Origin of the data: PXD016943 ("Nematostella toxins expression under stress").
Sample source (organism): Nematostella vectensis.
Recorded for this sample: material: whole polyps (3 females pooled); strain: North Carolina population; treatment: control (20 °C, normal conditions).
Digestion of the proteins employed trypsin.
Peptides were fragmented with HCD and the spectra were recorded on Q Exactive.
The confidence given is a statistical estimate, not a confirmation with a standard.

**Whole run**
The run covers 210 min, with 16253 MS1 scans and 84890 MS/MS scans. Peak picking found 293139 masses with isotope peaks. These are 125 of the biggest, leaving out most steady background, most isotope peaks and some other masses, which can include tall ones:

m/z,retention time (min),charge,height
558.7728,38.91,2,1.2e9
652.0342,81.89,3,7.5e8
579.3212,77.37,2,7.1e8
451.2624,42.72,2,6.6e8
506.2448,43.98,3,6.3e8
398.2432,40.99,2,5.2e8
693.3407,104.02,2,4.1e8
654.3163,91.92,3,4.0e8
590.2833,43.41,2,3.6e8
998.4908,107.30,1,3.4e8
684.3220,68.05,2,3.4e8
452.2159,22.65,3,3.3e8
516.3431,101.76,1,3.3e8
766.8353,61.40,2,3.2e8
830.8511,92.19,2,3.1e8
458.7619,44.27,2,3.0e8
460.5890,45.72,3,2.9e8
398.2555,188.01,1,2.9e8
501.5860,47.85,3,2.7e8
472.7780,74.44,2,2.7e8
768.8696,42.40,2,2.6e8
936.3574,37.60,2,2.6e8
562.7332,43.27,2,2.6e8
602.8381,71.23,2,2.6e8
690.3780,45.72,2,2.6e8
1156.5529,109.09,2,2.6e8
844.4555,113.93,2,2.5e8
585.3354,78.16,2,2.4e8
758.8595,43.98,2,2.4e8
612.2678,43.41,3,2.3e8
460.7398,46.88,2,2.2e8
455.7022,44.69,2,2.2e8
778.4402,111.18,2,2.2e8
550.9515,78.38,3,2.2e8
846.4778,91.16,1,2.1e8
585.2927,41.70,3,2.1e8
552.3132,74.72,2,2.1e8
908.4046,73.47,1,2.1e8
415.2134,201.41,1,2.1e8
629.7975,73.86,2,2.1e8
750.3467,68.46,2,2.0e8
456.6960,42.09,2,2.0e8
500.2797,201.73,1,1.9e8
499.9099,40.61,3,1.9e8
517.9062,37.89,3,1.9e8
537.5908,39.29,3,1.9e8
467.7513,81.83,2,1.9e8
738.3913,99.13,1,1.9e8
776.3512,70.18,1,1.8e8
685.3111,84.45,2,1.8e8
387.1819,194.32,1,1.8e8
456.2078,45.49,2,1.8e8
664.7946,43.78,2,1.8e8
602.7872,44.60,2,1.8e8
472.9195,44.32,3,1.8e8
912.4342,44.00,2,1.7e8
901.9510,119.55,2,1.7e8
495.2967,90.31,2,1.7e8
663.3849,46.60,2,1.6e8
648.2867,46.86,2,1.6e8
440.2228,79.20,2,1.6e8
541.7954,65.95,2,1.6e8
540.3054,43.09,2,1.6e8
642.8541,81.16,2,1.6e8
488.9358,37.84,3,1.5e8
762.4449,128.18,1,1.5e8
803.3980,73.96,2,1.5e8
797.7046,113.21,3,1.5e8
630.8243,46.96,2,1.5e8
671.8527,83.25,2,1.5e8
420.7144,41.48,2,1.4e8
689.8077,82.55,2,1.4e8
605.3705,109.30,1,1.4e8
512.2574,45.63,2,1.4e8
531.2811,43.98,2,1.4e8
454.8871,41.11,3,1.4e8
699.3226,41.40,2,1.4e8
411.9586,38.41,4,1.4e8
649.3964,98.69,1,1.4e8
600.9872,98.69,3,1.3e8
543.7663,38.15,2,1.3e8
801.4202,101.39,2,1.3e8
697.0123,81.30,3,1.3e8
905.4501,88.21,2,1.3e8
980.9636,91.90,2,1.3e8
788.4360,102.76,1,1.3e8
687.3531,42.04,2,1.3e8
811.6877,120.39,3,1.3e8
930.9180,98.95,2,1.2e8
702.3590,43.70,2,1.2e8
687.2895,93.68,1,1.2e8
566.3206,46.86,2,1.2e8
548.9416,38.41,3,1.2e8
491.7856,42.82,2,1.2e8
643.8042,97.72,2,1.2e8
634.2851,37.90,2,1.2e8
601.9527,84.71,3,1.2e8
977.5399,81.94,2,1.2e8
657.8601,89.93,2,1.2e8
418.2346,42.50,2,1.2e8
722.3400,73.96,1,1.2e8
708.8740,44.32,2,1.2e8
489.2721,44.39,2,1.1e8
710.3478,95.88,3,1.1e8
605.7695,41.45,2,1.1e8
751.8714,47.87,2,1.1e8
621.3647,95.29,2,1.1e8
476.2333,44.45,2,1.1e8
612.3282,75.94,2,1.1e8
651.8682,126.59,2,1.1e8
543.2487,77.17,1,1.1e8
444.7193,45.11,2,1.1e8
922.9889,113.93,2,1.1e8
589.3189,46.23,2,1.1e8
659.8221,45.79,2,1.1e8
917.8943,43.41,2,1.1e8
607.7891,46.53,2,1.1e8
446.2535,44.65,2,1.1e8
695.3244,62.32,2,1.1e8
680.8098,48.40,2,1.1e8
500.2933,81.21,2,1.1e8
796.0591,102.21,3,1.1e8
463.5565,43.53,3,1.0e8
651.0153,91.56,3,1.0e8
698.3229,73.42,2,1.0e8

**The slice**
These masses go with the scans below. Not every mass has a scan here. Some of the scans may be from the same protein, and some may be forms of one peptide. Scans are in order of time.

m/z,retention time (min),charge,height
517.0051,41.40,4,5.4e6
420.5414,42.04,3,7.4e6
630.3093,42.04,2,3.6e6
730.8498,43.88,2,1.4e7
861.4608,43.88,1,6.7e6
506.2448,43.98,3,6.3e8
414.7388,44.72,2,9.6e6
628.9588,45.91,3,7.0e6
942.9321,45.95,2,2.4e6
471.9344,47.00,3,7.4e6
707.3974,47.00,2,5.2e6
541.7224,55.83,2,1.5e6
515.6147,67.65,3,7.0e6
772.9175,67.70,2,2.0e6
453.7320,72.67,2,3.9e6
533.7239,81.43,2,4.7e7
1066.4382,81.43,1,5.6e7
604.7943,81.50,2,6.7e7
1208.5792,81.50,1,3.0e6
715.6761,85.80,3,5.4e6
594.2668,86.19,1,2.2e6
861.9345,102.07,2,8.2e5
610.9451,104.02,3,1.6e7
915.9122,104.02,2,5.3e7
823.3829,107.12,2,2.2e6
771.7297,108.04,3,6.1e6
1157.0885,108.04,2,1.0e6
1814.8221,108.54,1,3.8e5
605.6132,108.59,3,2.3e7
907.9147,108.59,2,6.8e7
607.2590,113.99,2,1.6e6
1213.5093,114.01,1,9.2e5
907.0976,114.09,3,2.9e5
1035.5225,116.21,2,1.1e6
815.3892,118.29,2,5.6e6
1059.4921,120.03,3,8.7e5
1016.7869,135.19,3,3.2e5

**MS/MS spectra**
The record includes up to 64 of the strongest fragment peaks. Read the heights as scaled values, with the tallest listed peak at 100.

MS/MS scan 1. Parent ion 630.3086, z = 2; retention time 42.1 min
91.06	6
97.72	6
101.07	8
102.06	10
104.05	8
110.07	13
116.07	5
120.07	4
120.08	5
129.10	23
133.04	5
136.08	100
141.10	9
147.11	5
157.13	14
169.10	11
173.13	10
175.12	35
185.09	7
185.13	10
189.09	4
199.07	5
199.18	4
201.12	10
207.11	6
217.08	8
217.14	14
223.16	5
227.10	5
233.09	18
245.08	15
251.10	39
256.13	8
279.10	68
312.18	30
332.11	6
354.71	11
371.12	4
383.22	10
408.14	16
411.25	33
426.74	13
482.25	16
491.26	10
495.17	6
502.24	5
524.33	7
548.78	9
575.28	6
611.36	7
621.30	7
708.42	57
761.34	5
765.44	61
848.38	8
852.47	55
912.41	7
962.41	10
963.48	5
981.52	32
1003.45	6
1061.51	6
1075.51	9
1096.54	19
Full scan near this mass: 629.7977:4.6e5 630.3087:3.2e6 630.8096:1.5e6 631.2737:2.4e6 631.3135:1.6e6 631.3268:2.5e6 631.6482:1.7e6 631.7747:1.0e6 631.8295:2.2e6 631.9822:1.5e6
Candidate: YDESGPSIVHR
Reliability: 0.99
Ions assigned: [(136.08, "imm(Y)"), (279.10, "b(2)+"), (765.44, "y(7)+"), (708.42, "y(6)+"), (852.47, "y(8)+"), (251.10, "a(2)+"), (175.12, "y(1)+"), (411.25, "y(3)+"), (981.52, "y(9)+"), (312.18, "y(2)+"), (1096.54, "y(10)+"), (408.14, "b(3)+"), (482.25, "y(9)-H2O++"), (245.08, "DE internal"), (110.07, "imm(H)"), (426.74, "y(8)++"), (354.71, "y(6)++"), (102.06, "imm(E)"), (201.12, "SI internal"), (173.13, "SI-CO internal"), (491.26, "y(9)++"), (383.22, "y(7)++"), (548.78, "y(10)++"), (217.08, "ES internal"), (524.33, "y(4)+"), (611.36, "y(5)+"), (621.30, "prec-H2O++"), (185.09, "PS internal"), (332.11, "DES internal"), (495.17, "b(4)+"), (199.07, "ES-H2O internal"), (189.09, "ES-CO internal")]

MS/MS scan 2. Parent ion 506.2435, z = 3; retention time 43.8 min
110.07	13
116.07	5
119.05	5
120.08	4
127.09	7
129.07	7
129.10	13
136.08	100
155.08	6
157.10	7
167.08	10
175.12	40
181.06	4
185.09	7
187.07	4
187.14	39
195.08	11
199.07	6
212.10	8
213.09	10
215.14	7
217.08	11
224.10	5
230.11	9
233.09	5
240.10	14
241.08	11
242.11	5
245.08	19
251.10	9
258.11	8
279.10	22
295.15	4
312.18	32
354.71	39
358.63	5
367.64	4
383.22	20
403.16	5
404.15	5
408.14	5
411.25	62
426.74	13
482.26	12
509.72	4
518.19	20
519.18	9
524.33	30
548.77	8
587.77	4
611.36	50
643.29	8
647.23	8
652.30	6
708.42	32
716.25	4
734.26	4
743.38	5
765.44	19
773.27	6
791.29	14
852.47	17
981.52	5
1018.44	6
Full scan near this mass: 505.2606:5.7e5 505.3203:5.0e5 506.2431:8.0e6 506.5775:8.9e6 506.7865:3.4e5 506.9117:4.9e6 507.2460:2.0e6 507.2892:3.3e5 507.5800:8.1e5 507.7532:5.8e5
Relative to scan 1, this peptide measures about 257.11 Da heavier. The peaks in common include that scan's y(6)+, y(6)++, y(7)+, y(7)++, y(8)+, y(8)++, y(9)+ and y(10)++.
Candidate: QEYDESGPSIVHR
Reliability: 0.99
Ions assigned: [(136.08, "imm(Y)"), (411.25, "y(3)+"), (611.36, "y(5)+"), (175.12, "y(1)+"), (354.71, "y(6)++"), (708.42, "y(6)+"), (312.18, "y(2)+"), (524.33, "y(4)+"), (279.10, "YD internal"), (383.22, "y(7)++"), (518.19, "b(4)-H2O+"), (765.44, "y(7)+"), (245.08, "DE internal"), (852.47, "y(8)+"), (791.29, "b(7)-H2O+"), (240.10, "b(2)-H2O+"), (110.07, "imm(H)"), (426.74, "y(8)++"), (482.26, "y(9)-H2O++"), (241.08, "b(2)-NH3+"), (217.08, "ES internal"), (167.08, "PS-H2O internal"), (519.18, "b(4)-NH3+"), (230.11, "a(2)+"), (251.10, "YD-CO internal"), (258.11, "b(2)+"), (647.23, "b(5)-H2O+"), (548.77, "y(10)++"), (157.10, "PS-CO internal"), (185.09, "PS internal"), (127.09, "GP-CO internal"), (155.08, "GP internal"), (199.07, "ES-H2O internal"), (403.16, "b(3)-H2O+"), (224.10, "SGP-H2O internal"), (408.14, "EYD internal"), (242.11, "SGP internal"), (981.52, "y(9)+"), (404.15, "b(3)-NH3+"), (295.15, "y(2)-NH3+"), (734.26, "b(6)-H2O+")]

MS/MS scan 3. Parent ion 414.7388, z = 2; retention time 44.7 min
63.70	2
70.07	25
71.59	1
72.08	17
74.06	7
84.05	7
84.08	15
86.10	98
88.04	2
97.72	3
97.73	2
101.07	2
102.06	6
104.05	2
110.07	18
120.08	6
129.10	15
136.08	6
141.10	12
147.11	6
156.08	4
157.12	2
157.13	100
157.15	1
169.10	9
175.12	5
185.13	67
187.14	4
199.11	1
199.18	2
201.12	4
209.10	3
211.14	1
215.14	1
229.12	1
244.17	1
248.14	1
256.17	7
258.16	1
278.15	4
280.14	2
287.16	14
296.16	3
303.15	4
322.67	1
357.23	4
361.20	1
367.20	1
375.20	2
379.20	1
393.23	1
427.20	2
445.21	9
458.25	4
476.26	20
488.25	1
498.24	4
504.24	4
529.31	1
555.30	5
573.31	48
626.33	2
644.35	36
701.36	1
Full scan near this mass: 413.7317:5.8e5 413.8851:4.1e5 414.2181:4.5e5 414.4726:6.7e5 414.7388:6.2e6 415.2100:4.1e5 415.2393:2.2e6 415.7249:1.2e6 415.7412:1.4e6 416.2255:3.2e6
Candidate: ALAPPTMK
Reliability: 0.99
Ions assigned: [(157.13, "a(2)+"), (86.10, "imm(L/I)"), (185.13, "b(2)+"), (573.31, "y(5)+"), (644.35, "y(6)+"), (70.07, "imm(P)"), (476.26, "y(4)+"), (129.10, "y(1)-H2O+"), (84.08, "imm(K-NH3)"), (287.16, "y(5)++"), (141.10, "AP-CO internal"), (169.10, "AP internal"), (74.06, "imm(T)"), (256.17, "b(3)+"), (147.11, "y(1)+"), (555.30, "y(5)-H2O+"), (278.15, "y(2)+"), (458.25, "y(4)-H2O+"), (296.16, "PPT internal"), (104.05, "imm(M)"), (427.20, "PPTM internal"), (626.33, "y(6)-H2O+"), (322.67, "y(6)++"), (379.20, "y(3)+"), (367.20, "APPT internal"), (199.11, "PT internal")]

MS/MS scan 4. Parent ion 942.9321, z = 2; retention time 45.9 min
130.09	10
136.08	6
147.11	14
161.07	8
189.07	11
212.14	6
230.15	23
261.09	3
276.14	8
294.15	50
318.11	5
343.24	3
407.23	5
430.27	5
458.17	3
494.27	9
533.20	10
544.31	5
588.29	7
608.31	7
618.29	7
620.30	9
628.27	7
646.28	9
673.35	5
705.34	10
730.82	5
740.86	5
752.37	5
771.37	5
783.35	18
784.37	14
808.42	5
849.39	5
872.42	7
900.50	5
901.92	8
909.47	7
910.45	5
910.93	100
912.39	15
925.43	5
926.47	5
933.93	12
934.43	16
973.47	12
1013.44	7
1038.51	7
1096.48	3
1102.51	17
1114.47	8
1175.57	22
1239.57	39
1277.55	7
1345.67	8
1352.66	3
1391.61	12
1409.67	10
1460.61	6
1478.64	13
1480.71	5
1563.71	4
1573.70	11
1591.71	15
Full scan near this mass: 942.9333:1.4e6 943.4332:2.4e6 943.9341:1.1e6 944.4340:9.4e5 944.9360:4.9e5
Candidate: GMESAGIHETTYNSIM(ox)K
Reliability: 0.99
Ions assigned: [(910.93, "prec-CH4SO++"), (294.15, "y(2)+"), (1239.57, "y(10)+"), (230.15, "y(2)-CH4SO+"), (1175.57, "y(10)-CH4SO+"), (783.35, "b(8)+"), (1102.51, "y(9)+"), (934.43, "prec-NH3++"), (1591.71, "b(15)+"), (912.39, "b(9)+"), (784.37, "y(14)++"), (147.11, "y(1)+"), (1478.64, "b(14)+"), (973.47, "y(8)+"), (1391.61, "b(13)+"), (933.93, "prec-H2O++"), (189.07, "b(2)+"), (1573.70, "b(15)-H2O+"), (130.09, "y(1)-NH3+"), (533.20, "b(6)+"), (1409.67, "y(12)+"), (705.34, "y(12)++"), (620.30, "y(10)++"), (646.28, "b(7)+"), (494.27, "y(4)+"), (276.14, "y(2)-H2O+"), (161.07, "a(2)+"), (1345.67, "y(12)-CH4SO+"), (1114.47, "b(11)+"), (618.29, "a(7)+"), (1013.44, "b(10)+"), (909.47, "y(8)-CH4SO+"), (1277.55, "b(12)+"), (628.27, "b(7)-H2O+"), (1038.51, "y(9)-CH4SO+"), (608.31, "y(5)+"), (872.42, "y(7)+"), (588.29, "y(10)-CH4SO++"), (1460.61, "b(14)-H2O+"), (136.08, "imm(Y)"), (740.86, "y(13)++"), (318.11, "b(3)+"), (407.23, "y(3)+"), (1480.71, "y(13)+"), (430.27, "y(4)-CH4SO+"), (730.82, "b(14)-H2O++"), (771.37, "y(6)+"), (544.31, "y(5)-CH4SO+"), (808.42, "y(7)-CH4SO+"), (1563.71, "a(15)+"), (343.24, "y(3)-CH4SO+"), (458.17, "b(5)-H2O+"), (1096.48, "b(11)-H2O+"), (1352.66, "y(11)+"), (261.09, "ME internal")]

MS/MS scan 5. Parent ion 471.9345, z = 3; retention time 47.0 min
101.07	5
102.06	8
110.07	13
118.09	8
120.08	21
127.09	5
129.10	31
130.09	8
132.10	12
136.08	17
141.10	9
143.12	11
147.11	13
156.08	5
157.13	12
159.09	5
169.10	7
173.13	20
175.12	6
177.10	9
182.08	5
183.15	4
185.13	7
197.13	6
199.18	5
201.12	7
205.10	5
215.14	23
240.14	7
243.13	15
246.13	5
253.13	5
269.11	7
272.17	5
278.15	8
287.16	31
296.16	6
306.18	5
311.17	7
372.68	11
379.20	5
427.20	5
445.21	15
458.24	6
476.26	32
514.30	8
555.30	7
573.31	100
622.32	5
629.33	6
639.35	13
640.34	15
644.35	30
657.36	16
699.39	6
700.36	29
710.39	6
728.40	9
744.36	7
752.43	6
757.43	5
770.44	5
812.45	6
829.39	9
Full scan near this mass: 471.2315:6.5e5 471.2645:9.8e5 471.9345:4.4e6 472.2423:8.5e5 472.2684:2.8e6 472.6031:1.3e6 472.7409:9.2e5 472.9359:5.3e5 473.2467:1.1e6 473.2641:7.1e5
Compared with scan 3, this peptide measures about 585.32 Da heavier. Shared peaks include scan 3's y(1)+, y(2)+, y(3)+, y(4)+, y(5)+, y(5)++ and y(6)+. Moved by the same mass: scan 3's b(2)+ to 770.44 (b(7)+ here).
Candidate: QKEISALAPPTMK
Reliability: 0.99
Ions assigned: [(573.31, "y(5)+"), (476.26, "y(4)+"), (129.10, "y(1)-H2O+"), (287.16, "y(5)++"), (644.35, "y(6)+"), (215.14, "EI-CO internal"), (173.13, "IS-CO internal"), (657.36, "b(6)+"), (243.13, "EI internal"), (639.35, "b(6)-H2O+"), (147.11, "y(1)+"), (157.13, "AL-CO internal"), (141.10, "AP-CO internal"), (278.15, "y(2)+"), (102.06, "imm(E)"), (130.09, "y(1)-NH3+"), (555.30, "y(5)-H2O+"), (169.10, "AP internal"), (240.14, "b(2)-NH3+"), (185.13, "AL internal"), (201.12, "IS internal"), (458.24, "y(4)-H2O+"), (752.43, "b(7)-H2O+"), (296.16, "PPT internal"), (427.20, "PPTM internal"), (101.07, "a(1)+"), (770.44, "b(7)+"), (379.20, "y(3)+"), (757.43, "y(7)+")]

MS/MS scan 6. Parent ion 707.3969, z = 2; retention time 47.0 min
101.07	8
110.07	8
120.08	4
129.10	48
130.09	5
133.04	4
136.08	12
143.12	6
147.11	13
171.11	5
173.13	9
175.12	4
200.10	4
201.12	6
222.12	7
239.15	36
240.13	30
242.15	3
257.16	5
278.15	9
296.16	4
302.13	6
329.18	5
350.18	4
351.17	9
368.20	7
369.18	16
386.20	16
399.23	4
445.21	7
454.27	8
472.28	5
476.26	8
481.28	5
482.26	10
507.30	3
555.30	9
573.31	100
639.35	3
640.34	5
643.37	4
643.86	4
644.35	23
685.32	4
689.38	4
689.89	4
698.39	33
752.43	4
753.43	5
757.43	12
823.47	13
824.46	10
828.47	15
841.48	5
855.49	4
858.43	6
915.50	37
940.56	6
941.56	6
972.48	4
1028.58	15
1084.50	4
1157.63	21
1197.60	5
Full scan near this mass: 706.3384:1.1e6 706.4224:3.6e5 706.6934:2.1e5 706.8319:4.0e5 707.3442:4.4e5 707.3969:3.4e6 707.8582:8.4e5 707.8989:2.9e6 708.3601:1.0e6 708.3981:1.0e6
Same neutral mass as scan 5, at another charge and at about the same time. Recurring here: that scan's y(1)+, y(2)+, y(4)+, y(5)+, y(6)+ and y(7)+.
Candidate: QKEISALAPPTMK
Reliability: 0.99
Ions assigned: [(573.31, "y(5)+"), (129.10, "y(1)-H2O+"), (915.50, "y(9)+"), (239.15, "b(2)-H2O+"), (698.39, "prec-H2O++"), (240.13, "b(2)-NH3+"), (644.35, "y(6)+"), (1157.63, "y(11)+"), (369.18, "b(3)-NH3+"), (386.20, "b(3)+"), (1028.58, "y(10)+"), (828.47, "y(8)+"), (823.47, "b(8)-H2O+"), (147.11, "y(1)+"), (757.43, "y(7)+"), (482.26, "b(4)-NH3+"), (173.13, "IS-CO internal"), (278.15, "y(2)+"), (555.30, "y(5)-H2O+"), (101.07, "a(1)+"), (476.26, "y(4)+"), (368.20, "b(3)-H2O+"), (201.12, "IS internal"), (481.28, "b(4)-H2O+"), (841.48, "b(8)+"), (329.18, "b(6)++"), (640.34, "b(6)-NH3+"), (130.09, "y(1)-NH3+"), (257.16, "b(2)+"), (643.37, "y(12)++"), (752.43, "b(7)-H2O+"), (296.16, "PPT internal"), (639.35, "b(6)-H2O+")]

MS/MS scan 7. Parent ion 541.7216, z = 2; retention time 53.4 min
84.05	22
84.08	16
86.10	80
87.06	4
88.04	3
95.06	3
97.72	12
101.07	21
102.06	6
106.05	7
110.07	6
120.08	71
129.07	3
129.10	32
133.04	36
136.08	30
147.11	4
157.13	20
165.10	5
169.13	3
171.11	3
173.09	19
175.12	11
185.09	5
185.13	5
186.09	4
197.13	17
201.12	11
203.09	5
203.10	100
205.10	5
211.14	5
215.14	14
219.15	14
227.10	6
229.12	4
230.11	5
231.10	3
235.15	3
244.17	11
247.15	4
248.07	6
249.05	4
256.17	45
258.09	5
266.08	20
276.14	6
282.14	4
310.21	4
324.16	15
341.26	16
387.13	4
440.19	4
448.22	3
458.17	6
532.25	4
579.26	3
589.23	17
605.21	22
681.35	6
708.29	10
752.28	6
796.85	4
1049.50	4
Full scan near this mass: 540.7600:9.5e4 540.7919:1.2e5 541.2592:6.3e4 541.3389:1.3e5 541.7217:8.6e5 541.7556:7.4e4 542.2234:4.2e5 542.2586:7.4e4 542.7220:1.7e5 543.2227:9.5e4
Candidate: C(cam)PEAM(ox)FQPS
Reliability: 0.99
Ions assigned: [(203.10, "y(2)+"), (120.08, "imm(F)"), (133.04, "a(1)+"), (84.05, "imm(E-H2O)"), (605.21, "b(5)+"), (101.07, "imm(Q)"), (106.05, "y(1)+"), (102.06, "imm(E)"), (458.17, "b(4)+"), (752.28, "b(6)+"), (258.09, "b(2)+"), (185.09, "y(2)-H2O+"), (387.13, "b(3)+"), (88.04, "y(1)-H2O+")]

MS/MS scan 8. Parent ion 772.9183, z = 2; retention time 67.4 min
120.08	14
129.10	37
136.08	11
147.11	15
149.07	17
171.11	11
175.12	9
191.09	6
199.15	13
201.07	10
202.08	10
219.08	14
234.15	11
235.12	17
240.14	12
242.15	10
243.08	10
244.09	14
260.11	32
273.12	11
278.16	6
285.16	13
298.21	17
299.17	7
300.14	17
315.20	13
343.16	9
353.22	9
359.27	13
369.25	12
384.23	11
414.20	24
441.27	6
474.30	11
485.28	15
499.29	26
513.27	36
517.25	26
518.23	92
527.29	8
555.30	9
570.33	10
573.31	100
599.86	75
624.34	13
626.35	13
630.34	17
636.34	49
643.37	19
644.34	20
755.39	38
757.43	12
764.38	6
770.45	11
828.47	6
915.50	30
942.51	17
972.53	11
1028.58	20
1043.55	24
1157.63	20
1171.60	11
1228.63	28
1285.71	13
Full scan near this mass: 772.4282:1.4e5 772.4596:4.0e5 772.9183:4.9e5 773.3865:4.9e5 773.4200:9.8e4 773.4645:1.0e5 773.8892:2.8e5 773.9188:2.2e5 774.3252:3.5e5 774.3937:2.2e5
Against scan 5, this peptide measures about 131.04 Da heavier. Recurring here: that scan's y(1)+, y(2)+, y(5)+, y(6)+ and y(7)+.
Candidate: MQKEISALAPPTMK
Reliability: 0.99
Ions assigned: [(573.31, "y(5)+"), (129.10, "y(1)-H2O+"), (260.11, "b(2)+"), (915.50, "y(9)+"), (517.25, "b(4)+"), (1028.58, "y(10)+"), (644.34, "y(6)+"), (1157.63, "y(11)+"), (643.37, "y(12)++"), (630.34, "b(5)+"), (147.11, "y(1)+"), (1285.71, "y(12)+"), (757.43, "y(7)+"), (972.53, "b(9)+"), (243.08, "b(2)-NH3+"), (555.30, "y(5)-H2O+"), (353.22, "ALAP internal"), (828.47, "y(8)+"), (278.16, "y(2)+")]

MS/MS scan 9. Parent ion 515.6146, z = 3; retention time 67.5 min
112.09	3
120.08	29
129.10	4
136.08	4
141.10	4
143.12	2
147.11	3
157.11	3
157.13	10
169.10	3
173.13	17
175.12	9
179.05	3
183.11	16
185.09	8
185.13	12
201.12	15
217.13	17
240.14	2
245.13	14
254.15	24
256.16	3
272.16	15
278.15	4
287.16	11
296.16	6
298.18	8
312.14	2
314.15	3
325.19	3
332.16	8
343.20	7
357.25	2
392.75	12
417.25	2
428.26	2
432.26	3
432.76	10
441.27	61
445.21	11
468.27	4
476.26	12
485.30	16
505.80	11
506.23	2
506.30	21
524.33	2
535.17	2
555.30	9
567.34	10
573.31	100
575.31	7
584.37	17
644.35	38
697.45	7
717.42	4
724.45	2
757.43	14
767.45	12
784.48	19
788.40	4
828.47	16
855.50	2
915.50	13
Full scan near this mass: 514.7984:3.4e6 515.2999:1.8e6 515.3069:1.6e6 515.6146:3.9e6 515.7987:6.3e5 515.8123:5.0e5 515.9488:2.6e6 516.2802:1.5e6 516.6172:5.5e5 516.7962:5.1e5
Same neutral mass as scan 8, in a different charge state and at about the same time. The peaks in common include that scan's y(1)+, y(2)+, y(5)+, y(6)+, y(7)+, y(8)+ and y(9)+.
Candidate: MQKEISALAPPTMK
Reliability: 0.99
Ions assigned: [(573.31, "y(5)+"), (644.35, "y(6)+"), (254.15, "ISA-H2O internal"), (828.47, "y(8)+"), (272.16, "ISA internal"), (757.43, "y(7)+"), (915.50, "y(9)+"), (476.26, "y(4)+"), (287.16, "y(5)++"), (555.30, "y(5)-H2O+"), (343.20, "SALA internal"), (575.31, "b(11)-NH3++"), (296.16, "PPT internal"), (788.40, "b(7)+"), (278.15, "y(2)+"), (129.10, "y(1)-H2O+"), (256.16, "ALA internal"), (147.11, "y(1)+")]

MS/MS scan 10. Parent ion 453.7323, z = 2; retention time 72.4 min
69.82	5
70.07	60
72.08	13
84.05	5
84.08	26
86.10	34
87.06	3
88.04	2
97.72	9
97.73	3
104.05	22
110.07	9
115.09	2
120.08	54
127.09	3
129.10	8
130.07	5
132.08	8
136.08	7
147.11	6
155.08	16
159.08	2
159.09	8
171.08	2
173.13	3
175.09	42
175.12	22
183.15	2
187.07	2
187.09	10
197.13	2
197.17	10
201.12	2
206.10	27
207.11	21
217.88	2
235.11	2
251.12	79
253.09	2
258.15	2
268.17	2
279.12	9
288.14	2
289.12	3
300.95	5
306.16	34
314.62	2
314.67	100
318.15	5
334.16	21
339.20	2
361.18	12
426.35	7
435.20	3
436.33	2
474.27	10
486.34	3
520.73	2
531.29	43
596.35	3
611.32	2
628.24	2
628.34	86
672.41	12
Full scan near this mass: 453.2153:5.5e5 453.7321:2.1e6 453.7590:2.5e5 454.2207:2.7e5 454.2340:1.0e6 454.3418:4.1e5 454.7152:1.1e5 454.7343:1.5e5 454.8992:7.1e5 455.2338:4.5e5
Candidate: MFPGIADR
Reliability: 0.98
Ions assigned: [(314.67, "y(6)++"), (628.34, "y(6)+"), (251.12, "a(2)+"), (70.07, "imm(P)"), (120.08, "imm(F)"), (531.29, "y(5)+"), (86.10, "imm(L/I)"), (306.16, "y(6)-NH3++"), (175.12, "y(1)+"), (104.05, "imm(M)"), (155.08, "PG internal"), (361.18, "y(3)+"), (474.27, "y(4)+"), (279.12, "b(2)+"), (127.09, "PG-CO internal"), (268.17, "PGI internal"), (88.04, "imm(D)"), (159.08, "AD-CO internal"), (187.07, "AD internal"), (339.20, "PGIA internal"), (611.32, "y(6)-NH3+")]

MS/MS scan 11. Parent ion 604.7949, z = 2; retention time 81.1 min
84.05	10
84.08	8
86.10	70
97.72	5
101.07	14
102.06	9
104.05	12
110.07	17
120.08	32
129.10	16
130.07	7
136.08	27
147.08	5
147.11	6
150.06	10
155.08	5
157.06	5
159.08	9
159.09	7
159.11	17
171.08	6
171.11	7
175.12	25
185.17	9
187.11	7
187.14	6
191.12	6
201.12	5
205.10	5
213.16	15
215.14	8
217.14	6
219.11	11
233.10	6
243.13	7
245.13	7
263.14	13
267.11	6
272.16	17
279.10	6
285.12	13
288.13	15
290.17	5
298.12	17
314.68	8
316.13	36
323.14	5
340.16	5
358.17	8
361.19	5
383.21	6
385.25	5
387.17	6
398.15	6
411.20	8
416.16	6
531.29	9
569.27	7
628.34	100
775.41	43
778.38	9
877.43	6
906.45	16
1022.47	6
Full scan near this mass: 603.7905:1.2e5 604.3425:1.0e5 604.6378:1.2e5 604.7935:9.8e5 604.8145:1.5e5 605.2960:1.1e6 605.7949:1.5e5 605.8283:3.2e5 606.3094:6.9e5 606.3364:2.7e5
Compared with scan 10, this peptide measures about 302.13 Da heavier. Shared peaks include scan 10's y(1)+, y(3)+, y(5)+, y(6)+ and y(6)++.
Candidate: GGSTMFPGIADR
Reliability: 0.99
Ions assigned: [(628.34, "y(6)+"), (86.10, "imm(L/I)"), (775.41, "y(7)+"), (120.08, "imm(F)"), (175.12, "y(1)+"), (906.45, "y(8)+"), (285.12, "b(4)-H2O+"), (104.05, "imm(M)"), (531.29, "y(5)+"), (314.68, "y(6)++"), (171.11, "GI internal"), (245.13, "FP internal"), (416.16, "b(5)-H2O+"), (233.10, "TM internal"), (155.08, "PG internal"), (205.10, "TM-CO internal"), (361.19, "y(3)+")]

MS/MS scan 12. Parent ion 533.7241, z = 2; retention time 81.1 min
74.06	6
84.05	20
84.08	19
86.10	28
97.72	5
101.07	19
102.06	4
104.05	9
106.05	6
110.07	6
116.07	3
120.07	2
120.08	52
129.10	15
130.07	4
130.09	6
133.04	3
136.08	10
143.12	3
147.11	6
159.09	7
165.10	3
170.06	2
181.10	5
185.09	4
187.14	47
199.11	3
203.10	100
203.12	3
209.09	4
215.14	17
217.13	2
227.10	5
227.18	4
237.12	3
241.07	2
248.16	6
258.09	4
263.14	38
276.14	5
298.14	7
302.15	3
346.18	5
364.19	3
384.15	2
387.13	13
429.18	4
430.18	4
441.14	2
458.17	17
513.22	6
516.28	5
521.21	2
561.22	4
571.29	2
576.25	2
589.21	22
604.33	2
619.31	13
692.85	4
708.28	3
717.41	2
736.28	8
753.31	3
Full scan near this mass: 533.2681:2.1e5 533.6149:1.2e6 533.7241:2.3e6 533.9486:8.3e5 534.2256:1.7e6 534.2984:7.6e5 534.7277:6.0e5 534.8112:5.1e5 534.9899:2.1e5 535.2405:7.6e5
Relative to scan 7, this peptide measures about 15.99 Da lighter. Shared peaks include that scan's b(2)+, b(3)+, b(4)+, y(1)+ and y(2)+. Moved by the same mass: that scan's b(5)+ to 589.21, b(6)+ to 736.28.
Candidate: C(cam)PEAMFQPS
Reliability: 0.99
Ions assigned: [(203.10, "y(2)+"), (120.08, "imm(F)"), (589.21, "b(5)+"), (84.05, "imm(E-H2O)"), (101.07, "imm(Q)"), (458.17, "b(4)+"), (387.13, "b(3)+"), (104.05, "imm(M)"), (736.28, "b(6)+"), (298.14, "PEA internal"), (106.05, "y(1)+"), (185.09, "y(2)-H2O+"), (429.18, "PEAM internal"), (102.06, "imm(E)"), (430.18, "a(4)+"), (258.09, "b(2)+"), (708.28, "a(6)+"), (133.04, "a(1)+"), (576.25, "PEAMF internal")]

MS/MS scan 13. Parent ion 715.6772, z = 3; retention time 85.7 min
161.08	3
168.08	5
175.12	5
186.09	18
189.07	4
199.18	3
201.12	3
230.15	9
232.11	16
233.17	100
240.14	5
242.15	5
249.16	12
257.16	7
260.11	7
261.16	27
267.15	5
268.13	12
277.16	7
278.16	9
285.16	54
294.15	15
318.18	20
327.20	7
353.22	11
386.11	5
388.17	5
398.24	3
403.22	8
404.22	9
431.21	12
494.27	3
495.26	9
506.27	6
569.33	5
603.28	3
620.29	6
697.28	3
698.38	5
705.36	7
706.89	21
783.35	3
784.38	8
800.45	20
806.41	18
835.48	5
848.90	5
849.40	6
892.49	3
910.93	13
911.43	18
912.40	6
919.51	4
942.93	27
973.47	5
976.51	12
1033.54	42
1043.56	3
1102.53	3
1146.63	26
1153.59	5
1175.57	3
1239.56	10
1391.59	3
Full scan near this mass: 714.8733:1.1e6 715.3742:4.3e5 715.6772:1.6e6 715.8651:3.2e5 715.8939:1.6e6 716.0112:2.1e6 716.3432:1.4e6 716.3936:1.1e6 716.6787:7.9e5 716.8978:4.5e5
Against scan 4, the neutral mass is about 260.16 Da heavier. The peaks in common include that scan's y(2)+, y(4)+, y(8)+, y(9)+, y(10)+, y(10)++ and y(14)++.
Candidate: FLGMESAGIHETTYNSIM(ox)K
Reliability: 0.99
Ions assigned: [(233.17, "a(2)+"), (261.16, "b(2)+"), (942.93, "y(17)++"), (318.18, "b(3)+"), (911.43, "y(17)-CH4SO++ isotope"), (294.15, "y(2)+"), (910.93, "y(17)-CH4SO++"), (431.21, "b(4)-H2O+"), (1239.56, "y(10)+"), (230.15, "y(2)-CH4SO+"), (784.38, "y(14)++"), (849.40, "y(15)++ isotope"), (620.29, "y(10)++"), (973.47, "y(8)+"), (848.90, "y(15)++"), (242.15, "AGI internal"), (1175.57, "y(10)-CH4SO+"), (1102.53, "y(9)+"), (494.27, "y(4)+")]

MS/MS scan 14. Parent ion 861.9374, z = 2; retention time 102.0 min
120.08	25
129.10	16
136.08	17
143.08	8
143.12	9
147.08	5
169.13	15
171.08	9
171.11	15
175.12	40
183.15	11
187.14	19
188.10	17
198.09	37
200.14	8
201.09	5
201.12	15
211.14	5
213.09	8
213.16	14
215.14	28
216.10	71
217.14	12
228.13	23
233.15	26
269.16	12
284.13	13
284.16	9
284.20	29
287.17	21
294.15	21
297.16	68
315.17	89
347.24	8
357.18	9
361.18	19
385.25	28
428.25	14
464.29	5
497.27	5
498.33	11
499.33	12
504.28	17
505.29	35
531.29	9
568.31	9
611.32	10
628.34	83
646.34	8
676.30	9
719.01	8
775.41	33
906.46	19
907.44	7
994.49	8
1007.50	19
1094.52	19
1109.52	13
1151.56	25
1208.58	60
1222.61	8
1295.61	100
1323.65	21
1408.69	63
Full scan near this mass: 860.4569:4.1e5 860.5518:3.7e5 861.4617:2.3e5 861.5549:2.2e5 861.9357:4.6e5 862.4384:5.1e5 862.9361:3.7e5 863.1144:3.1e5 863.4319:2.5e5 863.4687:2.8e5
Relative to scan 11, the neutral mass is about 514.29 Da heavier. Shared peaks include that scan's y(1)+, y(3)+, y(5)+, y(6)+, y(7)+ and y(8)+.
Candidate: NTVLSGGSTMFPGIADR
Reliability: 0.99
Ions assigned: [(1295.61, "y(13)+"), (315.17, "b(3)+"), (628.34, "y(6)+"), (216.10, "b(2)+"), (297.16, "b(3)-H2O+"), (1408.69, "y(14)+"), (1208.58, "y(12)+"), (175.12, "y(1)+"), (198.09, "b(2)-H2O+"), (775.41, "y(7)+"), (1151.56, "y(11)+"), (120.08, "imm(F)"), (287.17, "a(3)+"), (906.46, "y(8)+"), (1094.52, "y(10)+"), (361.18, "y(3)+"), (1007.50, "y(9)+"), (188.10, "a(2)+"), (171.11, "GI internal"), (201.12, "TV internal"), (428.25, "b(4)+"), (213.16, "VL internal"), (611.32, "b(7)-H2O+"), (357.18, "GIAD internal"), (143.12, "GI-CO internal"), (531.29, "y(5)+"), (497.27, "b(5)-H2O+")]

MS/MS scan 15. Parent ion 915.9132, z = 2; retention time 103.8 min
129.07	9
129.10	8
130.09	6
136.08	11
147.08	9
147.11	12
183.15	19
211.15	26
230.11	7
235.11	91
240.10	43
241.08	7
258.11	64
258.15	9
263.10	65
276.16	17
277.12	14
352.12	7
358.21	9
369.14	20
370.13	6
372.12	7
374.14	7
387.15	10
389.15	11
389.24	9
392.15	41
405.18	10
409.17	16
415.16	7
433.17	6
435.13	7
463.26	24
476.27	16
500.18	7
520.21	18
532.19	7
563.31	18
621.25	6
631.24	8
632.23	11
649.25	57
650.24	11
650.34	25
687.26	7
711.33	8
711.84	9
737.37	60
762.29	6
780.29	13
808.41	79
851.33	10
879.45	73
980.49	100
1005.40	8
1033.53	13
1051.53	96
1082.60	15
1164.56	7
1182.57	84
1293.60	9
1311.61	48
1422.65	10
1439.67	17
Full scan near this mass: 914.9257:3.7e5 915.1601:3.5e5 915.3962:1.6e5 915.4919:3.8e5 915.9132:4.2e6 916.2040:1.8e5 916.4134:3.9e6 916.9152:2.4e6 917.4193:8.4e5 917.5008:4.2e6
Candidate: DFEQEM(ox)ATAAASSSLEK
Reliability: 0.99
Ions assigned: [(235.11, "a(2)+"), (1182.57, "y(12)+"), (263.10, "b(2)+"), (258.11, "EQ internal"), (649.25, "b(5)+"), (1311.61, "y(13)+"), (240.10, "EQ-H2O internal"), (392.15, "b(3)+"), (650.34, "y(6)+"), (369.14, "EQE-H2O internal"), (563.31, "y(5)+"), (520.21, "b(4)+"), (1439.67, "y(14)+"), (276.16, "y(2)+"), (476.27, "y(4)+"), (277.12, "FE internal"), (147.11, "y(1)+"), (632.23, "b(5)-NH3+"), (405.18, "FEQ internal"), (387.15, "EQE internal"), (1422.65, "y(14)-NH3+"), (711.84, "y(14)-H2O++ isotope"), (1293.60, "y(13)-H2O+"), (258.15, "y(2)-H2O+"), (389.24, "y(3)+"), (129.10, "y(1)-H2O+"), (711.33, "y(14)-H2O++"), (631.24, "b(5)-H2O+"), (230.11, "AAS internal"), (1164.56, "y(12)-H2O+"), (374.14, "b(3)-H2O+"), (130.09, "y(1)-NH3+"), (621.25, "a(5)+")]

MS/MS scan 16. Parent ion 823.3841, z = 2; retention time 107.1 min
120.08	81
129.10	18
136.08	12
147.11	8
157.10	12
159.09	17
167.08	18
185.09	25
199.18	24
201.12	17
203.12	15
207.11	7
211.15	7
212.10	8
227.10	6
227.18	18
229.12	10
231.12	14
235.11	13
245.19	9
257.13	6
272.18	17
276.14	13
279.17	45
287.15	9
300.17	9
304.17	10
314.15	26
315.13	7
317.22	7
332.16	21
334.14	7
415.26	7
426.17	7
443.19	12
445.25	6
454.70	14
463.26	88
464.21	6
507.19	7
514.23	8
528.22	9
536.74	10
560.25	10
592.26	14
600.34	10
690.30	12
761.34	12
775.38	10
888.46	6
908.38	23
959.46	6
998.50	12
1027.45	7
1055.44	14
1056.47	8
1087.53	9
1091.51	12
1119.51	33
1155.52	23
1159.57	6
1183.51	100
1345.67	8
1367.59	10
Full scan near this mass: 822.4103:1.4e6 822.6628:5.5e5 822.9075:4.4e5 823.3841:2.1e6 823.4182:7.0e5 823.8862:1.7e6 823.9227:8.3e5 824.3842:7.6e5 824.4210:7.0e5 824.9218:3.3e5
Candidate: FRC(cam)PEAM(ox)FQPSFL
Reliability: 0.99
Ions assigned: [(1183.51, "b(9)+"), (463.26, "y(4)+"), (120.08, "imm(F)"), (279.17, "y(2)+"), (1119.51, "b(9)-CH4SO+"), (314.15, "PSF-H2O internal"), (185.09, "PS internal"), (1155.52, "a(9)+"), (908.38, "b(7)+"), (332.16, "PSF internal"), (167.08, "PS-H2O internal"), (1055.44, "b(8)+"), (592.26, "b(9)++"), (454.70, "b(7)++"), (235.11, "SF internal"), (276.14, "FQ internal"), (761.34, "b(6)+"), (690.30, "b(5)+"), (157.10, "PS-CO internal"), (1367.59, "b(11)+"), (304.17, "b(2)+"), (528.22, "b(8)++"), (287.15, "b(2)-NH3+"), (1027.45, "a(8)+"), (207.11, "SF-CO internal"), (445.25, "y(4)-H2O+"), (227.10, "PE internal"), (464.21, "b(3)+")]

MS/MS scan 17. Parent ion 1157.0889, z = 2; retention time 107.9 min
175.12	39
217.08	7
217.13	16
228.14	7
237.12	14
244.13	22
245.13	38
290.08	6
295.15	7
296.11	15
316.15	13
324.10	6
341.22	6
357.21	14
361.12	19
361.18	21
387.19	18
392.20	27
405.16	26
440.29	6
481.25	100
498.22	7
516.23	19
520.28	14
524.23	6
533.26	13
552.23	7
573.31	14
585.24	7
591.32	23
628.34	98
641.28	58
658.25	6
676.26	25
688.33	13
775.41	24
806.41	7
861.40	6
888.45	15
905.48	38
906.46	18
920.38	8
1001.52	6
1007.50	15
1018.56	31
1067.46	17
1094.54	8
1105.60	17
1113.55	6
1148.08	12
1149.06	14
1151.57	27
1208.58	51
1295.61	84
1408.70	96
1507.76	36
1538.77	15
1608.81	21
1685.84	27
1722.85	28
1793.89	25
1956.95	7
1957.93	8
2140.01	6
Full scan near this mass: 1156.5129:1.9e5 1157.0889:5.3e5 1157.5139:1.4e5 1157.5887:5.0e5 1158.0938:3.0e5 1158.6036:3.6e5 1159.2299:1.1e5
Relative to scan 14, the neutral mass is about 590.30 Da heavier. The peaks in common include that scan's y(7)+, y(8)+, y(9)+, y(10)+, y(11)+, y(12)+, y(13)+ and y(14)+. Moved by the same mass: scan 14's b(2)+ to 806.41 (b(7)+ here), b(3)+ to 905.48 (b(8)+ here), b(4)+ to 1018.56 (b(9)+ here).
Candidate: KDLYANTVLSGGSTMFPGIADR
Reliability: 0.99
Ions assigned: [(628.34, "y(6)+"), (1408.70, "y(14)+"), (1295.61, "y(13)+"), (1208.58, "y(12)+"), (175.12, "y(1)+"), (245.13, "FP internal"), (905.48, "b(8)+"), (1507.76, "y(15)+"), (1018.56, "b(9)+"), (1722.85, "y(17)+"), (1685.84, "b(16)+"), (1151.57, "y(11)+"), (1793.89, "y(18)+"), (775.41, "y(7)+"), (591.32, "b(5)+"), (244.13, "b(2)+"), (1608.81, "y(16)+"), (361.18, "y(3)+"), (906.46, "y(8)+"), (1105.60, "b(10)+"), (217.13, "FP-CO internal"), (1538.77, "b(15)+"), (888.45, "b(8)-NH3+"), (1007.50, "y(9)+"), (520.28, "b(4)+"), (573.31, "b(5)-H2O+"), (357.21, "b(3)+"), (688.33, "b(6)-NH3+"), (1148.08, "prec-H2O++"), (1094.54, "y(10)+"), (806.41, "b(7)+"), (1956.95, "y(19)+")]

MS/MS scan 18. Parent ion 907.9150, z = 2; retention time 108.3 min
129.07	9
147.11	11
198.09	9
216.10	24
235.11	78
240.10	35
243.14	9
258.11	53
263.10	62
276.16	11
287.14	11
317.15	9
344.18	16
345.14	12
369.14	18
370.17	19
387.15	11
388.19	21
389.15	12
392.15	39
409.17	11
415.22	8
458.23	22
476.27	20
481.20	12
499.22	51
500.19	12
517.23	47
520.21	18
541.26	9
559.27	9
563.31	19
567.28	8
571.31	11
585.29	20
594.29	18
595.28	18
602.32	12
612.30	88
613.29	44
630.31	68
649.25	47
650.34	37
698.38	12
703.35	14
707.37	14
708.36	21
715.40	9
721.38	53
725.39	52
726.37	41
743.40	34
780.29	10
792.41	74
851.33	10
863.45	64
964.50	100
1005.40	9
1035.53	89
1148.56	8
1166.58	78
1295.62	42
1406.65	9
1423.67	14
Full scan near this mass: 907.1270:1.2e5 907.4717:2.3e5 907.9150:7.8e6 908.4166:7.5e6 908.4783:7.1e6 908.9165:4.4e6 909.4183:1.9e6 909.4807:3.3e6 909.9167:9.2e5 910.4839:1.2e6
Relative to scan 15, this peptide measures about 16.00 Da lighter. The peaks in common include scan 15's b(3)+, b(4)+, b(5)+, y(1)+, y(2)+, y(4)+, y(5)+ and y(6)+. Moved by the same mass: scan 15's y(12)+ to 1166.58, y(13)+ to 1295.62, y(14)+ to 1423.67.
Candidate: DFEQEMATAAASSSLEK
Reliability: 0.99
Ions assigned: [(964.50, "y(10)+"), (1035.53, "y(11)+"), (235.11, "a(2)+"), (1166.58, "y(12)+"), (792.41, "y(8)+"), (863.45, "y(9)+"), (263.10, "b(2)+"), (721.38, "y(7)+"), (258.11, "EQ internal"), (649.25, "b(5)+"), (1295.62, "y(13)+"), (392.15, "b(3)+"), (650.34, "y(6)+"), (240.10, "EQ-H2O internal"), (476.27, "y(4)+"), (563.31, "y(5)+"), (520.21, "b(4)+"), (369.14, "EQE-H2O internal"), (1423.67, "y(14)+"), (389.15, "QEM internal"), (276.16, "y(2)+"), (147.11, "y(1)+"), (387.15, "EQE internal"), (851.33, "b(7)+"), (780.29, "b(6)+"), (317.15, "AASS internal"), (1406.65, "y(14)-NH3+"), (1005.40, "b(9)-H2O+"), (243.14, "LE internal"), (1148.56, "y(12)-H2O+")]

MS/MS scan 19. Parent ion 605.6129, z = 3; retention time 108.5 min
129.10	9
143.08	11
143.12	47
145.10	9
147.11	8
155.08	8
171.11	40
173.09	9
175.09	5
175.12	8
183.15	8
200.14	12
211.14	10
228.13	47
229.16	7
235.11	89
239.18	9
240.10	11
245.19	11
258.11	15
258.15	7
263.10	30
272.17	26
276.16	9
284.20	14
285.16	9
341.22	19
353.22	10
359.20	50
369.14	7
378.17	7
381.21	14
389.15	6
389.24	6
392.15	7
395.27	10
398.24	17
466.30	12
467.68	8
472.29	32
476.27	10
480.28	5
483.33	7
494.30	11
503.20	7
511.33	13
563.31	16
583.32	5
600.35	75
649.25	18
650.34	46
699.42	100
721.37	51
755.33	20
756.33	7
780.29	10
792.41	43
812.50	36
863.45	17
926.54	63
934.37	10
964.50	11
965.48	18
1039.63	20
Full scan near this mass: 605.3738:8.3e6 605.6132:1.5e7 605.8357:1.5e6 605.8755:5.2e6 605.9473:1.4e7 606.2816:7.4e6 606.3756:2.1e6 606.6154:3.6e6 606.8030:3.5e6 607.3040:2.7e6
The same neutral mass as scan 18, at another charge and at about the same time. The peaks in common include that scan's y(2)+, y(4)+, y(5)+, y(6)+, y(7)+, y(8)+, y(9)+ and y(10)+.
Candidate: DFEQEMATAAASSSLEK
Reliability: 0.99
Ions assigned: [(235.11, "a(2)+"), (721.37, "y(7)+"), (650.34, "y(6)+"), (792.41, "y(8)+"), (263.10, "b(2)+"), (649.25, "b(5)+"), (863.45, "y(9)+"), (563.31, "y(5)+"), (964.50, "y(10)+"), (934.37, "b(8)-H2O+"), (476.27, "y(4)+"), (780.29, "b(6)+"), (129.10, "y(1)-H2O+"), (276.16, "y(2)+"), (147.11, "y(1)+"), (258.15, "y(2)-H2O+"), (392.15, "b(3)+"), (389.24, "y(3)+"), (389.15, "QEM internal")]

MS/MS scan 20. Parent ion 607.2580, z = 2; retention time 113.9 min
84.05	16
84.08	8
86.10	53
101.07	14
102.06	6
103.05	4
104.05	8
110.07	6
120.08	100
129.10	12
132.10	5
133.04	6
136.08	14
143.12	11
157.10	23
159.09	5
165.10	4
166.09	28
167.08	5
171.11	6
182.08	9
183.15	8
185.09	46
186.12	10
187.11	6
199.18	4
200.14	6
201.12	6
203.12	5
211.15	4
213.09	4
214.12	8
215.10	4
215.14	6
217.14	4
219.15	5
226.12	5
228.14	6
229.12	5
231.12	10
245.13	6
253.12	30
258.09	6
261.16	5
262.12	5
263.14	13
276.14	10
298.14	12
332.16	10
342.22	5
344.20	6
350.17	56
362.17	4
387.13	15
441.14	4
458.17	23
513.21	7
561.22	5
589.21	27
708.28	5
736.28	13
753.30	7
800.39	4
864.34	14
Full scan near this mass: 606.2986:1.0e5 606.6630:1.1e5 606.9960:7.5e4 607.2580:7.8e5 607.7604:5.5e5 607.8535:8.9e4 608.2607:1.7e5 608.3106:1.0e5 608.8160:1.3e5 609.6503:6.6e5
Compared with scan 12, this peptide measures about 147.07 Da heavier. Recurring here: that scan's b(2)+, b(3)+, b(4)+, b(5)+ and b(6)+. Shifted by that mass: scan 12's y(1)+ to 253.12 (y(2)+ here), y(2)+ to 350.17 (y(3)+ here).
Candidate: C(cam)PEAMFQPSF
Reliability: 0.99
Ions assigned: [(120.08, "imm(F)"), (350.17, "y(3)+"), (185.09, "PS internal"), (253.12, "y(2)+"), (166.09, "y(1)+"), (589.21, "b(5)+"), (157.10, "PS-CO internal"), (458.17, "b(4)+"), (84.05, "imm(E-H2O)"), (387.13, "b(3)+"), (101.07, "imm(Q)"), (864.34, "b(7)+"), (736.28, "b(6)+"), (298.14, "PEA internal"), (276.14, "FQ internal"), (332.16, "y(3)-H2O+"), (104.05, "imm(M)"), (133.04, "a(1)+"), (258.09, "b(2)+"), (102.06, "imm(E)"), (708.28, "a(6)+"), (167.08, "PS-H2O internal"), (561.22, "a(5)+"), (226.12, "QP internal")]

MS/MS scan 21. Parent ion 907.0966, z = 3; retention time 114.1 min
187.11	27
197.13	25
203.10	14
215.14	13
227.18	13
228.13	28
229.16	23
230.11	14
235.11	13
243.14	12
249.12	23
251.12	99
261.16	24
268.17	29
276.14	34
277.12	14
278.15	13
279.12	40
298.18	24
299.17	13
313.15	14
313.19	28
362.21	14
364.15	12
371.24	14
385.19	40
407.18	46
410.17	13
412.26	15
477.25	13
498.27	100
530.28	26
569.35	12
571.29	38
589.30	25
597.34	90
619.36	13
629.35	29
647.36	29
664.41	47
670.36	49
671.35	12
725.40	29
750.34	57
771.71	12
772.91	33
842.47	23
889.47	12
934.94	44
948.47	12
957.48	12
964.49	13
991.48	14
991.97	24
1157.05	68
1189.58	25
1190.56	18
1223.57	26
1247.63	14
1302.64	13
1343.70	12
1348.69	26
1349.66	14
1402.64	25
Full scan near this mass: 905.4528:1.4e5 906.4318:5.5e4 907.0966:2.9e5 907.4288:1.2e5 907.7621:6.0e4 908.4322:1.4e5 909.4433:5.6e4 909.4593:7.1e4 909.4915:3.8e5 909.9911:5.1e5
Candidate: MFQPSFLGMESAGIHETTYNSIMK
Reliability: 0.90
Ions assigned: [(251.12, "a(2)+"), (1157.05, "y(21)++"), (407.18, "b(3)+"), (934.94, "y(17)++"), (279.12, "b(2)+"), (1223.57, "y(10)+"), (991.97, "y(18)++ isotope"), (313.15, "QPS internal"), (991.48, "y(18)++"), (278.15, "y(2)+"), (771.71, "y(21)+++"), (957.48, "y(8)+")]

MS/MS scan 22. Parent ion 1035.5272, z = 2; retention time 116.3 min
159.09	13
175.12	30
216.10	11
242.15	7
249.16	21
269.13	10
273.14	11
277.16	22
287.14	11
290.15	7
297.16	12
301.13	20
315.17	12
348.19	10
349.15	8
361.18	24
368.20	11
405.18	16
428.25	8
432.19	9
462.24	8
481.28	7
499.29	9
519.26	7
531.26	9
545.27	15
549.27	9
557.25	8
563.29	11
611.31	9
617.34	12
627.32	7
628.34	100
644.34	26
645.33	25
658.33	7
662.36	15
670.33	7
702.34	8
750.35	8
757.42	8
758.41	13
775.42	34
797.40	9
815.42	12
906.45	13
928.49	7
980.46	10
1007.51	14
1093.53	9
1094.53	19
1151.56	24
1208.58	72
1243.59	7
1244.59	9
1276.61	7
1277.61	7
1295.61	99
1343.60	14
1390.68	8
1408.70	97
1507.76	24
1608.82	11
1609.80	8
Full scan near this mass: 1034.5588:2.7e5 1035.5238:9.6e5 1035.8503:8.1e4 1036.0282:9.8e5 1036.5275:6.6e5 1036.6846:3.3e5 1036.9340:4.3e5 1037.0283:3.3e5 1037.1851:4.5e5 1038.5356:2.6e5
Against scan 17, this peptide measures about 243.12 Da lighter. Recurring here: that scan's y(8)+, y(9)+, y(10)+, y(11)+, y(12)+, y(14)+, y(15)+ and y(16)+. Shifted by that mass: scan 17's b(4)+ to 277.16 (b(2)+ here), b(5)+ to 348.19 (b(3)+ here), b(7)+ to 563.29 (b(5)+ here), b(8)+ to 662.36 (b(6)+ here).
Candidate: LYANTVLSGGSTMFPGIADR
Reliability: 0.99
Ions assigned: [(628.34, "y(6)+"), (1408.70, "y(14)+"), (1208.58, "y(12)+"), (775.42, "y(7)+"), (175.12, "y(1)+"), (644.34, "b(6)-H2O+"), (645.33, "b(6)-NH3+"), (1507.76, "y(15)+"), (1151.56, "y(11)+"), (361.18, "y(3)+"), (277.16, "b(2)+"), (249.16, "a(2)+"), (1094.53, "y(10)+"), (545.27, "b(5)-H2O+"), (662.36, "b(6)+"), (1007.51, "y(9)+"), (906.45, "y(8)+"), (758.41, "b(7)-NH3+"), (297.16, "NTV-H2O internal"), (315.17, "NTV internal"), (287.14, "ANT internal"), (1608.82, "y(16)+"), (563.29, "b(5)+"), (216.10, "NT internal"), (269.13, "ANT-H2O internal"), (348.19, "b(3)+"), (611.31, "y(6)-NH3+"), (757.42, "b(7)-H2O+"), (349.15, "YAN internal"), (428.25, "NTVL internal"), (462.24, "b(4)+"), (1390.68, "y(14)-H2O+"), (242.15, "GIA internal"), (290.15, "y(2)+"), (1277.61, "b(13)-H2O+")]

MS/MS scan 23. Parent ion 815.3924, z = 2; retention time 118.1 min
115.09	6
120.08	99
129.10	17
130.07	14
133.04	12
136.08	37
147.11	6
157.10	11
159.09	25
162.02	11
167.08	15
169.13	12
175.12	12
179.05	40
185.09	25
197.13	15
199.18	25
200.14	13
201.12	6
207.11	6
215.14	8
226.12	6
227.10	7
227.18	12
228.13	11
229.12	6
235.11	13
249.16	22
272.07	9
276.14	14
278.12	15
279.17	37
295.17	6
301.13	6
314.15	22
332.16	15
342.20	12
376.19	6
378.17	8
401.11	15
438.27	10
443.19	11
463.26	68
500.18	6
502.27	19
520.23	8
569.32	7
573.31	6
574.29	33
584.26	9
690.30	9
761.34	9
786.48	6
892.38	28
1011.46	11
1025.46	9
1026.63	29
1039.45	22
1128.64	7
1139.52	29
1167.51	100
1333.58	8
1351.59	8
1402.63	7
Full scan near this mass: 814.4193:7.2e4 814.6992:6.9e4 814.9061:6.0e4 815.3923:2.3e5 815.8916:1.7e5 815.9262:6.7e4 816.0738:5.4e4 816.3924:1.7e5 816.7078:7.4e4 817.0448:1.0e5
Relative to scan 16, this peptide measures about 15.98 Da lighter. Shared peaks include that scan's b(5)+, b(6)+, y(2)+ and y(4)+. Moved by the same mass, divided by the ion's charge: scan 16's b(7)+ to 892.38, b(8)+ to 1039.45, b(8)++ to 520.23, b(9)+ to 1167.51, b(9)++ to 584.26.
Candidate: FRC(cam)PEAMFQPSFL
Reliability: 0.99
Ions assigned: [(1167.51, "b(9)+"), (120.08, "imm(F)"), (463.26, "y(4)+"), (279.17, "y(2)+"), (574.29, "y(5)-NH3+"), (1139.52, "a(9)+"), (892.38, "b(7)+"), (1039.45, "b(8)+"), (314.15, "PSF-H2O internal"), (332.16, "PSF internal"), (133.04, "imm(C(cam))"), (1011.46, "a(8)+"), (761.34, "b(6)+"), (690.30, "b(5)+"), (584.26, "b(9)++"), (1351.59, "b(11)+"), (520.23, "b(8)++"), (1333.58, "b(11)-H2O+"), (573.31, "y(5)-H2O+")]

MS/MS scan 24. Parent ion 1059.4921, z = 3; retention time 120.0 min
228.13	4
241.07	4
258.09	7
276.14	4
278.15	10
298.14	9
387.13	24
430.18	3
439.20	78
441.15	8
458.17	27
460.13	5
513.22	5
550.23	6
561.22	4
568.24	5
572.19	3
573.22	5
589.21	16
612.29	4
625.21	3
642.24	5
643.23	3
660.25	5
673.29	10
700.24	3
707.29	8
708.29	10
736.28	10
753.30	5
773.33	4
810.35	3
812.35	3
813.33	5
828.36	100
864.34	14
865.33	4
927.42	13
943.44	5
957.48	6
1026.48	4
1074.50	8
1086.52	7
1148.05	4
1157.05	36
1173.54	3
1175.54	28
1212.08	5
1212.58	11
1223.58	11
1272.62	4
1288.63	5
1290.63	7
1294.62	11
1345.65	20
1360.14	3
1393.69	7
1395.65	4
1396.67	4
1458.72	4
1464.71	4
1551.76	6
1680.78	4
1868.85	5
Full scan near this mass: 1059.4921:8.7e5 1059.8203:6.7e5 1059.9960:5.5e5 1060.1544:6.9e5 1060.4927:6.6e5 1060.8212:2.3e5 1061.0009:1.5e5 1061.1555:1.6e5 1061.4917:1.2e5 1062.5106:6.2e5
Against scan 21, this peptide measures about 457.19 Da heavier. The peaks in common include scan 21's y(2)+, y(8)+, y(10)+ and y(21)++.
Candidate: C(cam)PEAMFQPSFLGMESAGIHETTYNSIMK
Reliability: 0.90
Ions assigned: [(1157.05, "y(21)++"), (458.17, "b(4)+"), (387.13, "b(3)+"), (589.21, "b(5)+"), (864.34, "b(7)+"), (1212.58, "y(22)-NH3++"), (1223.58, "y(10)+"), (1294.62, "y(23)++"), (278.15, "y(2)+"), (736.28, "b(6)+"), (708.29, "a(6)+"), (298.14, "PEA internal"), (258.09, "b(2)+"), (1086.52, "y(9)+"), (1393.69, "y(12)+"), (957.48, "y(8)+"), (1551.76, "y(14)+"), (1212.08, "y(22)-H2O++"), (1868.85, "y(17)+"), (561.22, "a(5)+"), (1680.78, "y(15)+"), (1395.65, "y(25)++"), (1148.05, "y(21)-H2O++"), (612.29, "y(10)++"), (1464.71, "y(13)+"), (1360.14, "y(24)++"), (430.18, "a(4)+")]

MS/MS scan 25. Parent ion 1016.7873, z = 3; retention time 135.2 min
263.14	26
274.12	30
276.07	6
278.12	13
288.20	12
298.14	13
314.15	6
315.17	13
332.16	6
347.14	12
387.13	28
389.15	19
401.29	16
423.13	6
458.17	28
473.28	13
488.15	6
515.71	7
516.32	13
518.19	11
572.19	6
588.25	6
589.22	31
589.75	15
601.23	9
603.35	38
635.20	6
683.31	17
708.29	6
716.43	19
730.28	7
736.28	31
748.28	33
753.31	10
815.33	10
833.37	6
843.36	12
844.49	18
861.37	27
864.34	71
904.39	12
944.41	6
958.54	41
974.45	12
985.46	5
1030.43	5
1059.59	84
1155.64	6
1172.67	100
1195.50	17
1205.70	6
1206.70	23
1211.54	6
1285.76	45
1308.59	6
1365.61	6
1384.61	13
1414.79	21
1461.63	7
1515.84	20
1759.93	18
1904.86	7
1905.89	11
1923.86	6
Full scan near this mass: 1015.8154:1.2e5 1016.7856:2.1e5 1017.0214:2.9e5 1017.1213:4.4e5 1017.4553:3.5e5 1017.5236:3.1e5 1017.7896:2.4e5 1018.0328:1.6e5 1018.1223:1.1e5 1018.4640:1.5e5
Compared with scan 24, the neutral mass is about 128.11 Da lighter. Recurring here: scan 24's b(3)+, b(4)+, b(6)+ and b(7)+.
Candidate: C(cam)PEAMFQPSFLGMESAGIHETTYNSIM
Reliability: 0.90
Ions assigned: [(864.34, "b(7)+"), (736.28, "b(6)+"), (387.13, "b(3)+"), (458.17, "b(4)+"), (263.14, "y(2)+"), (1195.50, "b(10)+"), (315.17, "NSI internal"), (298.14, "PEA internal"), (1384.61, "b(25)-H2O++"), (708.29, "a(6)+"), (332.16, "y(3)-H2O+"), (833.37, "y(15)-H2O++"), (1211.54, "b(22)++"), (1365.61, "b(12)+"), (1308.59, "b(11)+"), (1030.43, "b(9)-H2O+")]

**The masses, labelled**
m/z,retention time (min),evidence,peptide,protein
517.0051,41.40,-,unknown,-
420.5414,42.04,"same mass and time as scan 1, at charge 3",YDESGPSIVHR,Actin (A7SEB1)
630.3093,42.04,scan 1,YDESGPSIVHR,Actin (A7SEB1)
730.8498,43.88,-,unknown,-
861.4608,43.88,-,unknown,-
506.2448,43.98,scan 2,QEYDESGPSIVHR,Actin (A7SEB1)
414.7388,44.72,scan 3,ALAPPTMK,Actin (A7SEB1)
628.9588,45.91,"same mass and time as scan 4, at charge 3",GMESAGIHETTYNSIM(ox)K,Actin (A7SEB1)
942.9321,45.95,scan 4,GMESAGIHETTYNSIM(ox)K,Actin (A7SEB1)
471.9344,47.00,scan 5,QKEISALAPPTMK,Actin (A7SEB1)
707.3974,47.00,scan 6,QKEISALAPPTMK,Actin (A7SEB1)
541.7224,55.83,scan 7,C(cam)PEAM(ox)FQPS,Actin (A7SEB1)
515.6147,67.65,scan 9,MQKEISALAPPTMK,Actin (A7SEB1)
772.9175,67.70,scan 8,MQKEISALAPPTMK,Actin (A7SEB1)
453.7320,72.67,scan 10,MFPGIADR,Actin (A7SEB1)
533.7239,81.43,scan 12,C(cam)PEAMFQPS,Actin (A7SEB1)
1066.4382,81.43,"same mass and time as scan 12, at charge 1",C(cam)PEAMFQPS,Actin (A7SEB1)
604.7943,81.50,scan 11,GGSTMFPGIADR,Actin (A7SEB1)
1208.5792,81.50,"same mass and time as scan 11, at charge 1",GGSTMFPGIADR,Actin (A7SEB1)
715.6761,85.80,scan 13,FLGMESAGIHETTYNSIM(ox)K,Actin (A7SEB1)
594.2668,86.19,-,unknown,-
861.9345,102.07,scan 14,NTVLSGGSTMFPGIADR,Actin (A7SEB1)
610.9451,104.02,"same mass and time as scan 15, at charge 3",DFEQEM(ox)ATAAASSSLEK,Actin (A7SEB1)
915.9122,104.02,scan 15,DFEQEM(ox)ATAAASSSLEK,Actin (A7SEB1)
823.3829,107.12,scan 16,FRC(cam)PEAM(ox)FQPSFL,Actin (A7SEB1)
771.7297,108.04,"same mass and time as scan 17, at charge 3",KDLYANTVLSGGSTMFPGIADR,Actin (A7SEB1)
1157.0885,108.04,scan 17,KDLYANTVLSGGSTMFPGIADR,Actin (A7SEB1)
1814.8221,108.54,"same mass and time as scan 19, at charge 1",DFEQEMATAAASSSLEK,Actin (A7SEB1)
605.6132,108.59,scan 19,DFEQEMATAAASSSLEK,Actin (A7SEB1)
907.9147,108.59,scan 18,DFEQEMATAAASSSLEK,Actin (A7SEB1)
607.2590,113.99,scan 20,C(cam)PEAMFQPSF,Actin (A7SEB1)
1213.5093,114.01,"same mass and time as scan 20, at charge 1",C(cam)PEAMFQPSF,Actin (A7SEB1)
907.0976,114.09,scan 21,MFQPSFLGMESAGIHETTYNSIMK,Actin (A7SEB1)
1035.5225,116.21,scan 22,LYANTVLSGGSTMFPGIADR,Actin (A7SEB1)
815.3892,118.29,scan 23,FRC(cam)PEAMFQPSFL,Actin (A7SEB1)
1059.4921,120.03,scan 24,C(cam)PEAMFQPSFLGMESAGIHETTYNSIMK,Actin (A7SEB1)
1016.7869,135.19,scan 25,C(cam)PEAMFQPSFLGMESAGIHETTYNSIM,Actin (A7SEB1)

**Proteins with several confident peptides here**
- Scans 1, 2, 3, 4, 5, 6, 7, 8, 9, 10, 11, 12, 13, 14, 15, 16, 17, 18, 19, 20, 21, 22, 23, 24 and 25: 19 peptides of Actin (NEMVEDRAFT_v1g169611, A7SEB1). These scans cover residues 222-238, 255-284, 291-326 and 360-372 of its 375 residues.